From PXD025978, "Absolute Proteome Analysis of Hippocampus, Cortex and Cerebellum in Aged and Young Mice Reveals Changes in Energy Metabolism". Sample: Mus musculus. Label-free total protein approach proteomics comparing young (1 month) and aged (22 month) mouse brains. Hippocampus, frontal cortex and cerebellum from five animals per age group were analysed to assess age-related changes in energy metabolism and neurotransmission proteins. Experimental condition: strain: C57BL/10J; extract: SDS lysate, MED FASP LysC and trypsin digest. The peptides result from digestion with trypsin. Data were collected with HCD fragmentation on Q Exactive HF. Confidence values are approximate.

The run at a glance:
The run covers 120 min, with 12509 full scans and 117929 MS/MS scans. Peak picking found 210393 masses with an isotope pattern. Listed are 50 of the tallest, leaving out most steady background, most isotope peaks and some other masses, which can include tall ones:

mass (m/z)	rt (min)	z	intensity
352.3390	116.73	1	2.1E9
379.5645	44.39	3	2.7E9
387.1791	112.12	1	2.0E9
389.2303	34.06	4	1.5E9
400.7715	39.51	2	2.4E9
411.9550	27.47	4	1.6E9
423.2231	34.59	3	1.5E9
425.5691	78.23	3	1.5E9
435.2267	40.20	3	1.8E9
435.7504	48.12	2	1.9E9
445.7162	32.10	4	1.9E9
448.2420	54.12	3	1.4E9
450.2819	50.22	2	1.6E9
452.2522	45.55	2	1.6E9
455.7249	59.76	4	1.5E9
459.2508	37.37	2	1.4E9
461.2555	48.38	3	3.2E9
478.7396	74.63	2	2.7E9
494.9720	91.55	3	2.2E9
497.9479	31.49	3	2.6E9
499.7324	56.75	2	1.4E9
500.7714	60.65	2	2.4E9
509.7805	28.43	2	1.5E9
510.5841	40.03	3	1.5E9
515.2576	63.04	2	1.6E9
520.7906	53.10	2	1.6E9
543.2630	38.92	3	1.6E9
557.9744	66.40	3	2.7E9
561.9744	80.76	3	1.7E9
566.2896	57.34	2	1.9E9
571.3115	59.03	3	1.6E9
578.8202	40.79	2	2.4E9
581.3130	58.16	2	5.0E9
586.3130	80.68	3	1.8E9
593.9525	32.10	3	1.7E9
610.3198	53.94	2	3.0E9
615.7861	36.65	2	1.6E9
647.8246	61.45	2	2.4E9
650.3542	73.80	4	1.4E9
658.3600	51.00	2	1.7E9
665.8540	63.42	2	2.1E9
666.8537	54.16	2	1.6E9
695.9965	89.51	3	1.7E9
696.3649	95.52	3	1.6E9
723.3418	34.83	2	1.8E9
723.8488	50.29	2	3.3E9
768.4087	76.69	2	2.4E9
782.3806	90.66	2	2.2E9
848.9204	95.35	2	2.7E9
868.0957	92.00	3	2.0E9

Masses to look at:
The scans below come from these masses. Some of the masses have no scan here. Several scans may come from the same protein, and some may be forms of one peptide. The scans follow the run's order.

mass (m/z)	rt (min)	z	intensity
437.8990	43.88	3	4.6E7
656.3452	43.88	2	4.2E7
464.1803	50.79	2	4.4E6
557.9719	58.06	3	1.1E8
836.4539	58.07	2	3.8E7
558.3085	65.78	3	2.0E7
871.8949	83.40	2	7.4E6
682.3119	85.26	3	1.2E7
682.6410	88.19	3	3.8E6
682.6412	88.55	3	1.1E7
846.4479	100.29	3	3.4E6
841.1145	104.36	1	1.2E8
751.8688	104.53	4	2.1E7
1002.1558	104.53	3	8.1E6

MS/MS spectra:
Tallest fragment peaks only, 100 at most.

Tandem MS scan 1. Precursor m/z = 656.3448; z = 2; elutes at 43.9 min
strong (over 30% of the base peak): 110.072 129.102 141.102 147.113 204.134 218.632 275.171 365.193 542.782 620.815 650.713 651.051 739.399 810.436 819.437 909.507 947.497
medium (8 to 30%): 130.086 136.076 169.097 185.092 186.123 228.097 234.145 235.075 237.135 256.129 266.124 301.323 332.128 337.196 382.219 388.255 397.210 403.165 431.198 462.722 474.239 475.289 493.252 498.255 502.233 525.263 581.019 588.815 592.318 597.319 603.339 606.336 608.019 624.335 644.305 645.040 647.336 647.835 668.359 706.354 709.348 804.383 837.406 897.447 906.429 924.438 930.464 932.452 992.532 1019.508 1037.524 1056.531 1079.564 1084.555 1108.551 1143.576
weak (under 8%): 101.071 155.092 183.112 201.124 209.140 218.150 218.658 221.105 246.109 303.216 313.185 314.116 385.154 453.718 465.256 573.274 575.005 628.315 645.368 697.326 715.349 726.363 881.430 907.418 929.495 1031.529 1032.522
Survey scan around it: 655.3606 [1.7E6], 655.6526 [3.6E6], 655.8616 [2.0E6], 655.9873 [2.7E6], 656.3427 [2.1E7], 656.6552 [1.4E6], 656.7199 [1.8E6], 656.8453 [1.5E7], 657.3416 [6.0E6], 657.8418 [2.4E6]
Annotation:
- 147.113: y1+ +K
- 204.134: y2+ +G
- 275.171: y3+ +A
- 388.255: y4+ +L
- 475.289: y5+ +S
- 603.339: y6+ +Q
- 706.354: y7+ +C
- 819.437: y8+ +L
- 947.497: y9+ +Q
- 1084.555: y10+ +H
- 542.782: y10++
- 592.318: y11++ +V
- 365.193: b4+
- 493.252: b5+ +Q
- 606.336: b6+ +L
- 709.348: b7+ +C
- 837.406: b8+ +Q
- 924.438: b9+ +S
- 462.722: b9++
- 1037.524: b10+ +L
- 1108.551: b11+ +A
- 129.102: y1-H2O+
- 130.086: y1-NH3+
- 186.123: y2-H2O+
- 929.495: y9-H2O+
- 930.464: y9-NH3+
- 906.429: b9-H2O+
- 907.418: b9-NH3+
- 453.718: b9-H2O++
- 1019.508: b10-H2O+
- 101.071: a2+
- 337.196: a4+
- 465.256: a5+
- 647.336: precursor-H2O++
- 647.835: precursor-NH3++
- 183.112: internal-SL-H2O
- 201.124: internal-SL
- 209.140: internal-VH-CO
- 237.135: internal-VH
- 266.124: internal-HQ
- 110.072: Imm-H
Assignment: GAVHQLCQSLAGK
Confidence: 99%
Source protein: Dihydropteridine reductase (Qdpr, Q8BVI4)

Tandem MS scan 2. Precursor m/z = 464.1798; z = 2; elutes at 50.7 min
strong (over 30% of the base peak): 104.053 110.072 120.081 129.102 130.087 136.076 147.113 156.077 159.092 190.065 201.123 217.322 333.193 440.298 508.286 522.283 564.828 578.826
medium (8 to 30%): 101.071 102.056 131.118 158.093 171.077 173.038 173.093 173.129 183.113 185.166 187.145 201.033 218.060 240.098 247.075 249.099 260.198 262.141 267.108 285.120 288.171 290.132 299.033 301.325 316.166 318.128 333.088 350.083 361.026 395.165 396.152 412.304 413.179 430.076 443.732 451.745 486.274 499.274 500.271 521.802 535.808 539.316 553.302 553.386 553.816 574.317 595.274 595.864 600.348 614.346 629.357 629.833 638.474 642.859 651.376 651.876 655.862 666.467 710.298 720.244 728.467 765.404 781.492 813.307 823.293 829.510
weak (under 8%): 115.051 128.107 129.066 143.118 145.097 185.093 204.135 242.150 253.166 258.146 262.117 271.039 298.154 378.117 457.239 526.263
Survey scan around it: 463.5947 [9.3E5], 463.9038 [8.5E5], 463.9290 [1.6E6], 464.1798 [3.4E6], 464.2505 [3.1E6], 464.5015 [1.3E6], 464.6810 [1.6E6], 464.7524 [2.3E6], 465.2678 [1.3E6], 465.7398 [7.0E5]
Annotation:
- 147.113: y1+ +K
- 333.193: y2+ +W
- 595.274: y4+ +MM
- 710.298: y5+ +D
- 813.307: y6+ +C
- 218.060: b2+ +NC
- 333.088: b3+ +D
- 129.102: y1-H2O+
- 130.087: y1-NH3+
- 316.166: y2-NH3+
- 201.033: b2-NH3+
- 190.065: a2+
- 350.083: internal-CDM
- 378.117: internal-DMM
- 104.053: Imm-M
- 159.092: Imm-W
Assignment: NCDMMWK
Confidence: 99%
Source protein: Dihydropteridine reductase (Qdpr, Q8BVI4)

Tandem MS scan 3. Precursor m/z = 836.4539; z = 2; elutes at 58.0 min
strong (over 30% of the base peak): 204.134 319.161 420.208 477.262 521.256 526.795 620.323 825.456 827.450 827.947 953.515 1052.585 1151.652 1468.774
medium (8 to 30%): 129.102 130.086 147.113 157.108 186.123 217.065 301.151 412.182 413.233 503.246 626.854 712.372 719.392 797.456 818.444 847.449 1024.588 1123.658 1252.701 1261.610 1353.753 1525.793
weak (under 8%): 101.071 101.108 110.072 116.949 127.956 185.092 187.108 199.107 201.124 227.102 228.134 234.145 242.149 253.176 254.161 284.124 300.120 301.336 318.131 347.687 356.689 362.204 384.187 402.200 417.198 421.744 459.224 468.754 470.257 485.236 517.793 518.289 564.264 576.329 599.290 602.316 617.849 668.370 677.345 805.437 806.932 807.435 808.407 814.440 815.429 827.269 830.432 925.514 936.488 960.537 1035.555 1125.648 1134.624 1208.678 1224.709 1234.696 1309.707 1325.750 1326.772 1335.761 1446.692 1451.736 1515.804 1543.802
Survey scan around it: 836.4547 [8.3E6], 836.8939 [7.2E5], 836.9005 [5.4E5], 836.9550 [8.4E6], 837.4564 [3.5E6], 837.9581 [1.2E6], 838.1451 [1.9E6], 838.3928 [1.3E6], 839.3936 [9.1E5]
Annotation:
- 147.113: y1+ +K
- 204.134: y2+ +G
- 319.161: y3+ +D
- 420.208: y4+ +T
- 521.256: y5+ +T
- 620.323: y6+ +V
- 719.392: y7+ +V
- 847.449: y8+ +Q
- 960.537: y9+ +I
- 1515.804: y15+
- 254.161: b2+ +RP
- 599.290: b6+
- 712.372: b7+ +L
- 825.456: b8+ +I
- 413.233: b8++
- 953.515: b9+ +Q
- 477.262: b9++
- 1052.585: b10+ +V
- 526.795: b10++
- 1151.652: b11+ +V
- 576.329: b11++
- 1252.701: b12+ +T
- 626.854: b12++
- 1353.753: b13+ +T
- 1468.774: b14+ +D
- 1525.793: b15+ +G
- 129.102: y1-H2O+
- 130.086: y1-NH3+
- 186.123: y2-H2O+
- 187.108: y2-NH3+
- 301.151: y3-H2O+
- 402.200: y4-H2O+
- 503.246: y5-H2O+
- 602.316: y6-H2O+
- 830.432: y8-NH3+
- 936.488: b9-NH3+
- 1035.555: b10-NH3+
- 517.793: b10-H2O++
- 1134.624: b11-NH3+
- 1234.696: b12-H2O+
- 617.849: b12-H2O++
- 668.370: b13-H2O++
- 1451.736: b14-NH3+
- 1024.588: a10+
- 1123.658: a11+
- 1224.709: a12+
- 1325.750: a13+
- 827.450: precursor-H2O++
- 827.947: precursor-NH3++
- 201.124: internal-SL
- 228.134: internal-QV
- 242.149: internal-IQ
- 300.120: internal-TTD-H2O
- 318.131: internal-TTD
- 417.198: internal-VTTD
- 101.071: Imm-Q
- 101.108: Imm-K
Assignment: RPNSGSLIQVVTTDGK
Confidence: 99%
Source protein: Dihydropteridine reductase (Qdpr, Q8BVI4)

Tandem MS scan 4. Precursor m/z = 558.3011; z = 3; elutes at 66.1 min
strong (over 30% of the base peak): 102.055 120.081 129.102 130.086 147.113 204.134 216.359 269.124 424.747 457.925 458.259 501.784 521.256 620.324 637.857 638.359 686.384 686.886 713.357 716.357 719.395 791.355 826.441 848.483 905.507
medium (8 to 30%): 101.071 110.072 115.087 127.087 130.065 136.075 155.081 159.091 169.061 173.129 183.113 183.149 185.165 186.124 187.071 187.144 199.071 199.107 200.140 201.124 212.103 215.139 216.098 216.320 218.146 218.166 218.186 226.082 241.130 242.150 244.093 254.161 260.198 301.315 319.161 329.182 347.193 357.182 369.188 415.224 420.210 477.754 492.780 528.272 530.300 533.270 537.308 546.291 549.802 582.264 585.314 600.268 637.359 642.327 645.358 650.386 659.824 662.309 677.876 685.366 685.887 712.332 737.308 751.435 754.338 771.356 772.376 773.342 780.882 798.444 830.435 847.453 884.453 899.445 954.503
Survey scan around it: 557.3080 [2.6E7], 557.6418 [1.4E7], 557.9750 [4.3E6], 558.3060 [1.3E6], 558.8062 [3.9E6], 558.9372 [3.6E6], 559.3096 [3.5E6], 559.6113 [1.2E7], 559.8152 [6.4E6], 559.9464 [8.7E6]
Compared with scan 3, this peptide measures about 0.99 Da heavier. The peaks in common include scan 3's y1+, y2+, y3+, y4+, y5+, y6+, y7+ and y8+. Moved by the same mass, divided by the ion's charge: that scan's b6+ to 600.268, b7+ to 713.357, b8+ to 826.441, b9+ to 954.503, b9++ to 477.754.
Annotation:
- 147.113: y1+ +K
- 204.134: y2+ +G
- 319.161: y3+ +D
- 420.210: y4+ +T
- 521.256: y5+ +T
- 620.324: y6+ +V
- 719.395: y7+ +V
- 847.453: y8+ +Q
- 537.308: y10++ +LI
- 254.161: b2+ +RP
- 369.188: b3+ +N[+0.9840]
- 600.268: b6+ +SGS
- 713.357: b7+ +L
- 357.182: b7++
- 826.441: b8+ +I
- 954.503: b9+ +Q
- 477.754: b9++
- 677.876: b13++
- 129.102: y1-H2O+
- 130.086: y1-NH3+
- 186.124: y2-H2O+
- 415.224: y8-H2O++
- 582.264: b6-H2O+
- 685.366: a7+
- 798.444: a8+
- 101.071: Imm-Q
Assignment: RPN[+0.9840]SGSLIQVVTTDGK
Confidence: 98%
Source protein: Dihydropteridine reductase (Qdpr, Q8BVI4)

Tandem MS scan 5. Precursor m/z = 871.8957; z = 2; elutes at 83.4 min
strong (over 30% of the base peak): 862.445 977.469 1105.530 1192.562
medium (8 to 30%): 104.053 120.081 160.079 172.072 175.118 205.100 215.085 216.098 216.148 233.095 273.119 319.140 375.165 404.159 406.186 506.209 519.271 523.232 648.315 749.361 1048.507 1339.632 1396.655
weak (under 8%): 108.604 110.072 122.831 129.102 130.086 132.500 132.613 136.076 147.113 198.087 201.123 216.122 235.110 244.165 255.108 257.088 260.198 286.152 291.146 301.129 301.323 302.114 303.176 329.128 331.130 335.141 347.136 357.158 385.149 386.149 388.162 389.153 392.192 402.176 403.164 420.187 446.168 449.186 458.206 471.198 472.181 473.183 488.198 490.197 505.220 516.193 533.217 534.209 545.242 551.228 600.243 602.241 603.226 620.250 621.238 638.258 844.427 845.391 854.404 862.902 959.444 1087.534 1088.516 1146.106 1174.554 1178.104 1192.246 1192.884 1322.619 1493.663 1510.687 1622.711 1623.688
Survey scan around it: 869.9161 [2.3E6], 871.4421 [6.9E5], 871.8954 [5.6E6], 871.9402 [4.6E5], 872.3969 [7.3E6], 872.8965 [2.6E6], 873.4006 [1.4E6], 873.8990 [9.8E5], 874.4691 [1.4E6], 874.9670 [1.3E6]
Annotation:
- 175.118: y1+ +R
- 303.176: y2+ +Q
- 406.186: y3+ +C
- 519.271: y4+ +I
- 648.315: y5+ +E
- 749.361: y6+ +T
- 862.445: y7+ +L
- 977.469: y8+ +D
- 1048.507: y9+ +A
- 1105.530: y10+ +G
- 1192.562: y11+ +S
- 1339.632: y12+ +F
- 1396.655: y13+ +G
- 1510.687: y14+ +N
- 233.095: b2+ +MT
- 347.136: b3+ +N
- 404.159: b4+ +G
- 551.228: b5+ +F
- 638.258: b6+ +S
- 286.152: y2-NH3+
- 844.427: y7-H2O+
- 1174.554: y11-H2O+
- 1493.663: y14-NH3+
- 215.085: b2-H2O+
- 329.128: b3-H2O+
- 386.149: b4-H2O+
- 533.217: b5-H2O+
- 620.250: b6-H2O+
- 621.238: b6-NH3+
- 205.100: a2+
- 319.140: a3+
- 523.232: a5+
- 172.072: internal-NG
- 198.087: internal-TN-H2O
- 216.098: internal-TN
- 235.110: internal-FS
- 255.108: internal-TNG-H2O
- 273.119: internal-TNG
- 420.187: internal-TNGF
- 104.053: Imm-M
- 120.081: Imm-F
Assignment: MTNGFSGADLTEICQR
Confidence: 99%
Source protein: Transitional endoplasmic reticulum ATPase (Vcp, Q01853)

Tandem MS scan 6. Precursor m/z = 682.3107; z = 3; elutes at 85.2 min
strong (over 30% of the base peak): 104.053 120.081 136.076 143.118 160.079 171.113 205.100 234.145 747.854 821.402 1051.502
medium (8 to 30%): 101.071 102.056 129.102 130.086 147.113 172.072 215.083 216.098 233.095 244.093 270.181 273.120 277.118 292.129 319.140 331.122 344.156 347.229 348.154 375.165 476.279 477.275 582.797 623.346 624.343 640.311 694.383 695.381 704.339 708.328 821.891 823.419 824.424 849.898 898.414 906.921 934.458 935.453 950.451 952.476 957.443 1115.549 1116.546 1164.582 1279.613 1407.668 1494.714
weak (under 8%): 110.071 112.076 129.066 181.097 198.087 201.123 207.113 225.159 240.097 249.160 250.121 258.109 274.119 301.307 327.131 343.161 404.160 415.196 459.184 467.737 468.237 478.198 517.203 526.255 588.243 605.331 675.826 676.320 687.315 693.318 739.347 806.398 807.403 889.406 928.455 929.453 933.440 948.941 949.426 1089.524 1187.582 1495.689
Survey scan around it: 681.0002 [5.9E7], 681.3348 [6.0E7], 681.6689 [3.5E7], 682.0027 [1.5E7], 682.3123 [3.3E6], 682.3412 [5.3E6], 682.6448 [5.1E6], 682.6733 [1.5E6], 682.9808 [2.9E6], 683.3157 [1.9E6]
Relative to scan 5, this peptide measures about 302.13 Da heavier. Shared peaks include that scan's b2+ and b4+. Shifted by that mass: that scan's y3+ to 708.328 (y6+ here), y4+ to 821.402 (y7+ here), y5+ to 950.451 (y8+ here), y6+ to 1051.502 (y9+ here), y7+ to 1164.582 (y10+ here).
Annotation:
- 147.113: y1+ +K
- 250.121: y2+ +C
- 708.328: y6+
- 821.402: y7+ +I
- 950.451: y8+ +E
- 1051.502: y9+ +T
- 526.255: y9++
- 1164.582: y10+ +L
- 582.797: y10++
- 1279.613: y11+ +D
- 640.311: y11++
- 675.826: y12++ +A
- 1407.668: y13+ +G
- 704.339: y13++
- 1494.714: y14+ +S
- 747.854: y14++
- 849.898: y16++ +GF
- 906.921: y17++ +N
- 957.443: y18++ +T
- 233.095: b2+ +MT
- 404.160: b4+ +NG
- 898.414: b17++
- 129.102: y1-H2O+
- 130.086: y1-NH3+
- 739.347: y14-NH3++
- 948.941: y18-NH3++
- 215.083: b2-H2O+
- 889.406: b17-H2O++
- 205.100: a2+
- 319.140: a3+
- 129.066: internal-GA
- 172.072: internal-NG
- 198.087: internal-TN-H2O
- 216.098: internal-TN
- 244.093: internal-GAD
- 273.120: internal-TNG
- 274.119: internal-GFS-H2O
- 292.129: internal-GFS
- 331.122: internal-SGAD
- 101.071: Imm-Q
- 102.056: Imm-E
- 104.053: Imm-M
- 120.081: Imm-F
Assignment: MTNGFSGADLTEICQRACK
Confidence: 99%
Source protein: Transitional endoplasmic reticulum ATPase (Vcp, Q01853)

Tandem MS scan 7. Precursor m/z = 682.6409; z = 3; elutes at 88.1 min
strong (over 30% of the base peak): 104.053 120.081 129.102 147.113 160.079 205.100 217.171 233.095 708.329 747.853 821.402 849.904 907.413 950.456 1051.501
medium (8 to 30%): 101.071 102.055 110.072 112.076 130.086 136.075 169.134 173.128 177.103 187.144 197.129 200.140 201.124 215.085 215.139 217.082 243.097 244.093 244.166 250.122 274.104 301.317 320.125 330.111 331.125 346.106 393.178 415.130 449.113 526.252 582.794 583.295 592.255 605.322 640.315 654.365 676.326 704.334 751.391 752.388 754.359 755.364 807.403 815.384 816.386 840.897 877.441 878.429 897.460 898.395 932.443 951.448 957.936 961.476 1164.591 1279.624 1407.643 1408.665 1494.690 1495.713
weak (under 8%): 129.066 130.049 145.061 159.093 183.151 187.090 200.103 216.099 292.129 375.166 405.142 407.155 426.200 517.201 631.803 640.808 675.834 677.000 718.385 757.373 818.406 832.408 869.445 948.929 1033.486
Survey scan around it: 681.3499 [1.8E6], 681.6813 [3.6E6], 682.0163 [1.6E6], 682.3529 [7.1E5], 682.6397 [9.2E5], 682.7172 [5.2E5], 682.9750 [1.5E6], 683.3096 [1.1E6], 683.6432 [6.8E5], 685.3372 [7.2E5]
Compared with scan 6, the neutral mass is about 0.99 Da heavier. The peaks in common include that scan's y10++, y11+, y11++, y12++, y13++, y14+, y14++ and y16++. Moved by the same mass, divided by the ion's charge: scan 6's b4+ to 405.142, y17++ to 907.413, y18++ to 957.936.
Annotation:
- 147.113: y1+ +K
- 250.122: y2+ +C
- 605.322: y5+ +QRA
- 708.329: y6+ +C
- 821.402: y7+ +I
- 950.456: y8+ +E
- 1051.501: y9+ +T
- 526.252: y9++
- 1164.591: y10+ +L
- 582.794: y10++
- 1279.624: y11+ +D
- 640.315: y11++
- 675.834: y12++ +A
- 704.334: y13++ +G
- 1494.690: y14+ +S
- 747.853: y14++
- 849.904: y16++ +GF
- 907.413: y17++ +N[+0.9840]
- 957.936: y18++ +T
- 233.095: b2+ +MT
- 405.142: b4+ +N[+0.9840]G
- 129.102: y1-H2O+
- 130.086: y1-NH3+
- 932.443: y8-H2O+
- 1033.486: y9-H2O+
- 631.803: y11-NH3++
- 840.897: y16-H2O++
- 898.395: y17-H2O++
- 948.929: y18-H2O++
- 215.085: b2-H2O+
- 330.111: b3-H2O+
- 205.100: a2+
- 320.125: a3+
- 129.066: internal-GA
- 145.061: internal-SG
- 187.144: internal-LT-CO
- 197.129: internal-LT-H2O
- 215.139: internal-LT
- 216.099: internal-SGA
- 217.082: internal-TN[+0.9840]
- 244.093: internal-GAD
- 274.104: internal-TN[+0.9840]G
- 292.129: internal-GFS
- 331.125: internal-SGAD
- 407.155: internal-N[+0.9840]GFS
- 101.071: Imm-Q
- 102.055: Imm-E
- 104.053: Imm-M
- 120.081: Imm-F
- 583.295: y10++ isotope
Assignment: MTN[+0.9840]GFSGADLTEICQRACK
Confidence: 99%
Source protein: Transitional endoplasmic reticulum ATPase (Vcp, Q01853)

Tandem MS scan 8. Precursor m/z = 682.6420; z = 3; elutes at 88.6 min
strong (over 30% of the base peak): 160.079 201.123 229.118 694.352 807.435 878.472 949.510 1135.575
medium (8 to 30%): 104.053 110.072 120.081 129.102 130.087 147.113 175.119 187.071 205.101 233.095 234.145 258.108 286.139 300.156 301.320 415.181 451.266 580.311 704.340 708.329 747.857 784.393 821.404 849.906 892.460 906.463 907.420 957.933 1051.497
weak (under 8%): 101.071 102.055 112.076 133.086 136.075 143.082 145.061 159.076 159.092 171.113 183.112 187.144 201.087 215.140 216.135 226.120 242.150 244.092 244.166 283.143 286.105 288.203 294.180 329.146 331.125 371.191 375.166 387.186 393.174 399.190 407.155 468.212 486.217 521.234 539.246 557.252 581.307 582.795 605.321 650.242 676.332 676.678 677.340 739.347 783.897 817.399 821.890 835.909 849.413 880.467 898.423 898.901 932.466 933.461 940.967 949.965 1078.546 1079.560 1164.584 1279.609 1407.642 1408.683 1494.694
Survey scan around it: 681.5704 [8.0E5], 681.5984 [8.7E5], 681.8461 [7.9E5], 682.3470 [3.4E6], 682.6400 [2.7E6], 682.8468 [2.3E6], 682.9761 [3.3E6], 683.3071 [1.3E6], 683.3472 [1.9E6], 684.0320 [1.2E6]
The same precursor as scan 7. Recurring here: that scan's y10++, y11+, y13++, y14+, y14++, y16++, y17++ and y18++.
Annotation:
- 147.113: y1+ +K
- 605.321: y5+
- 708.329: y6+ +C
- 821.404: y7+ +I
- 1051.497: y9+ +TE
- 1164.584: y10+ +L
- 582.795: y10++
- 1279.609: y11+ +D
- 704.340: y13++ +GA
- 1494.694: y14+ +S
- 747.857: y14++
- 849.906: y16++ +GF
- 907.420: y17++ +N[+0.9840]
- 957.933: y18++ +T
- 233.095: b2+ +MT
- 898.901: b17++
- 129.102: y1-H2O+
- 130.087: y1-NH3+
- 739.347: y14-NH3++
- 898.423: y17-H2O++
- 205.101: a2+
- 244.092: internal-GAD
- 300.156: internal-ADL
- 331.125: internal-SGAD
- 407.155: internal-N[+0.9840]GFS
- 101.071: Imm-Q
- 102.055: Imm-E
- 104.053: Imm-M
- 120.081: Imm-F
Assignment: MTN[+0.9840]GFSGADLTEICQRACK
Confidence: 98%
Source protein: Transitional endoplasmic reticulum ATPase (Vcp, Q01853)

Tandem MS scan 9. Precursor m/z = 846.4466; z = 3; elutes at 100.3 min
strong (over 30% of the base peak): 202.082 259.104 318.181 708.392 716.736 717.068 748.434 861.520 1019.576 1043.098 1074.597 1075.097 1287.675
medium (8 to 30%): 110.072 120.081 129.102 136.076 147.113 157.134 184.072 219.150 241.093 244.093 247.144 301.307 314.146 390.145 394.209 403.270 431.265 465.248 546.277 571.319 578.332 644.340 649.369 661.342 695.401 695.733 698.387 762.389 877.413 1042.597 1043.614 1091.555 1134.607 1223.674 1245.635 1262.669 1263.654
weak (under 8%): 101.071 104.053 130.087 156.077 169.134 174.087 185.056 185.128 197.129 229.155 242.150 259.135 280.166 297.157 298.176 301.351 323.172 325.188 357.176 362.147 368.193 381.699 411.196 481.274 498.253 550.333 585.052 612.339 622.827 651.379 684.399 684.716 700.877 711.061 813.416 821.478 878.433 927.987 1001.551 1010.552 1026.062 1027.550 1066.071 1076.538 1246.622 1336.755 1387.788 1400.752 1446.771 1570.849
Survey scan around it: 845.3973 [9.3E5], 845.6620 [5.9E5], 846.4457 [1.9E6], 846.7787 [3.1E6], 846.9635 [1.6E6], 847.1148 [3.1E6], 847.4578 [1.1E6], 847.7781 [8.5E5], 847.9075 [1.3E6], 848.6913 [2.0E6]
Annotation:
- 147.113: y1+ +K
- 661.342: y5+
- 762.389: y6+ +T
- 381.699: y6++
- 877.413: y7+ +D
- 1091.555: y9+ +TL
- 546.277: y9++
- 1287.675: y11+ +PV
- 644.340: y11++
- 1400.752: y12+ +L
- 700.877: y12++
- 1570.849: y14+ +AV
- 1026.062: y20++
- 1074.597: y21++ +P
- 202.082: b2+ +NS
- 259.104: b3+ +G
- 390.145: b4+ +M
- 1446.771: b16+
- 129.102: y1-H2O+
- 130.087: y1-NH3+
- 813.416: y7-CH4SO+
- 1027.550: y9-CH4SO+
- 1223.674: y11-CH4SO+
- 612.339: y11-CH4SO++
- 1336.755: y12-CH4SO+
- 1042.597: y21-CH4SO++
- 1066.071: y21-NH3++
- 184.072: b2-H2O+
- 185.056: b2-NH3+
- 241.093: b3-H2O+
- 174.087: a2+
- 362.147: a4+
- 280.166: internal-PVT-H2O
- 297.157: internal-PGAA
- 298.176: internal-PVT
- 323.172: internal-PPGA
- 368.193: internal-PGAAA
- 394.209: internal-PPGAA
- 465.248: internal-PPGAAA
- 481.274: internal-PGAAAI
- 104.053: Imm-M
- 1043.098: y21-CH4SO++ isotope
- 1075.097: y21++ isotope
Assignment: NSGMPPGAAAIAVLPVTLDTPM[+15.9949]NRK
Confidence: 99%
Source protein: Dihydropteridine reductase (Qdpr, Q8BVI4)
Likely interfering peptide: VFAIQDPTLPLTSYK [z=2] - b2+ 247.144, b3+ 318.181, b4+ 431.265, y4+ 498.253, y6+ 708.392, y7+ 821.478, y9+ 1019.576, y10+ 1134.607

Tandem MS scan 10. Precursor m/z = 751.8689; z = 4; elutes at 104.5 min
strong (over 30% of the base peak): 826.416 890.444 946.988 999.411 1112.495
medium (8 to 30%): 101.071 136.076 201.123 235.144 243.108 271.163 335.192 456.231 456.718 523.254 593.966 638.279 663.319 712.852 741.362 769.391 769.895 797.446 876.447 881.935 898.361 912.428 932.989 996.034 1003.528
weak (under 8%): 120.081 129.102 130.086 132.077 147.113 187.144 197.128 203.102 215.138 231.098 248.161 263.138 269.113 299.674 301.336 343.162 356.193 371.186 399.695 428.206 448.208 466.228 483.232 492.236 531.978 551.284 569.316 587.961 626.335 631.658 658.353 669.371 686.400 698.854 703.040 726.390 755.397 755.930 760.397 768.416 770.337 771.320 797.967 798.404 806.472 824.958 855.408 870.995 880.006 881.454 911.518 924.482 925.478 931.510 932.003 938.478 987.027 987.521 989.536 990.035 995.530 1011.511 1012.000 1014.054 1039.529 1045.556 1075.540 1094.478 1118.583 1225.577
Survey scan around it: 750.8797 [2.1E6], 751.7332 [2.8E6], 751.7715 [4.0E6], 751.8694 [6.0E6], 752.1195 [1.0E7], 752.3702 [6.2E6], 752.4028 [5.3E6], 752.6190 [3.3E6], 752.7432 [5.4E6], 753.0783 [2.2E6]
Annotation:
- 147.113: y1+ +K
- 248.161: y2+ +T
- 335.192: y3+ +S
- 466.228: y4+ +M
- 523.254: y5+ +G
- 638.279: y6+ +D
- 898.361: y8+ +EM
- 999.411: y9+ +T
- 1112.495: y10+ +L
- 1225.577: y11+ +I
- 1011.511: y18++
- 1075.540: y20++ +GA
- 456.231: b5+
- 569.316: b6+ +I
- 626.335: b7+ +G
- 741.362: b8+ +D
- 371.186: b8++
- 399.695: b9++ +G
- 855.408: b10+ +G
- 428.206: b10++
- 912.428: b11+ +G
- 456.718: b11++
- 492.236: b12++ +A
- 663.319: b15++ +ADR
- 712.852: b16++ +V
- 769.391: b17++ +I
- 826.416: b18++ +N
- 551.284: b18+++
- 890.444: b19++ +Q
- 593.966: b19+++
- 946.988: b20++ +I
- 631.658: b20+++
- 1003.528: b21++ +L
- 703.040: b22+++ +T
- 1118.583: b23++ +E
- 129.102: y1-H2O+
- 130.086: y1-NH3+
- 1094.478: y10-H2O+
- 448.208: b11-NH3++
- 483.232: b12-H2O++
- 760.397: b17-H2O++
- 881.935: b19-NH3++
- 938.478: b20-NH3++
- 187.144: internal-LT-CO
- 197.128: internal-LT-H2O
- 203.102: internal-TE-CO
- 215.138: internal-LT
- 231.098: internal-TE
- 243.108: internal-NQ
- 343.162: internal-IGDG
- 356.193: internal-INQ
- 101.071: Imm-Q
- 769.895: b17++ isotope
Assignment: ARGGNIGDGGGAADRVINQILTEMDGMSTK
Confidence: 99%
Source protein: Transitional endoplasmic reticulum ATPase (Vcp, Q01853)

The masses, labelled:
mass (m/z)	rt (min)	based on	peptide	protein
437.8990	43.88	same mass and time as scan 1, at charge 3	GAVHQLCQSLAGK	Qdpr
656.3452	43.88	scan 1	GAVHQLCQSLAGK	Qdpr
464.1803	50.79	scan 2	NCDMMWK	Qdpr
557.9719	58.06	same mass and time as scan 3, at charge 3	RPNSGSLIQVVTTDGK	Qdpr
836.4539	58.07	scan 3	RPNSGSLIQVVTTDGK	Qdpr
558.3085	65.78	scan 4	RPN[+0.9840]SGSLIQVVTTDGK	Qdpr
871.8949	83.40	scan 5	MTNGFSGADLTEICQR	Vcp
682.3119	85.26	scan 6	MTNGFSGADLTEICQRACK	Vcp
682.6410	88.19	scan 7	MTN[+0.9840]GFSGADLTEICQRACK	Vcp
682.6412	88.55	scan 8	MTN[+0.9840]GFSGADLTEICQRACK	Vcp
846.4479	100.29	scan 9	NSGMPPGAAAIAVLPVTLDTPM[+15.9949]NRK	Qdpr
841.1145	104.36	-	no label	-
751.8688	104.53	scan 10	ARGGNIGDGGGAADRVINQILTEMDGMSTK	Vcp
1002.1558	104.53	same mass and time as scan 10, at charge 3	ARGGNIGDGGGAADRVINQILTEMDGMSTK	Vcp

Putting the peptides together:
- Scans 1, 2, 3, 4 and 9: 4 peptides of Dihydropteridine reductase (Qdpr, Q8BVI4). These scans cover residues 100-106, 152-189 and 218-233 of its 241 residues.
- Scans 5, 6, 7, 8 and 10: 3 peptides of Transitional endoplasmic reticulum ATPase (Vcp, Q01853). These scans cover residues 585-614 and 678-696 of its 806 residues.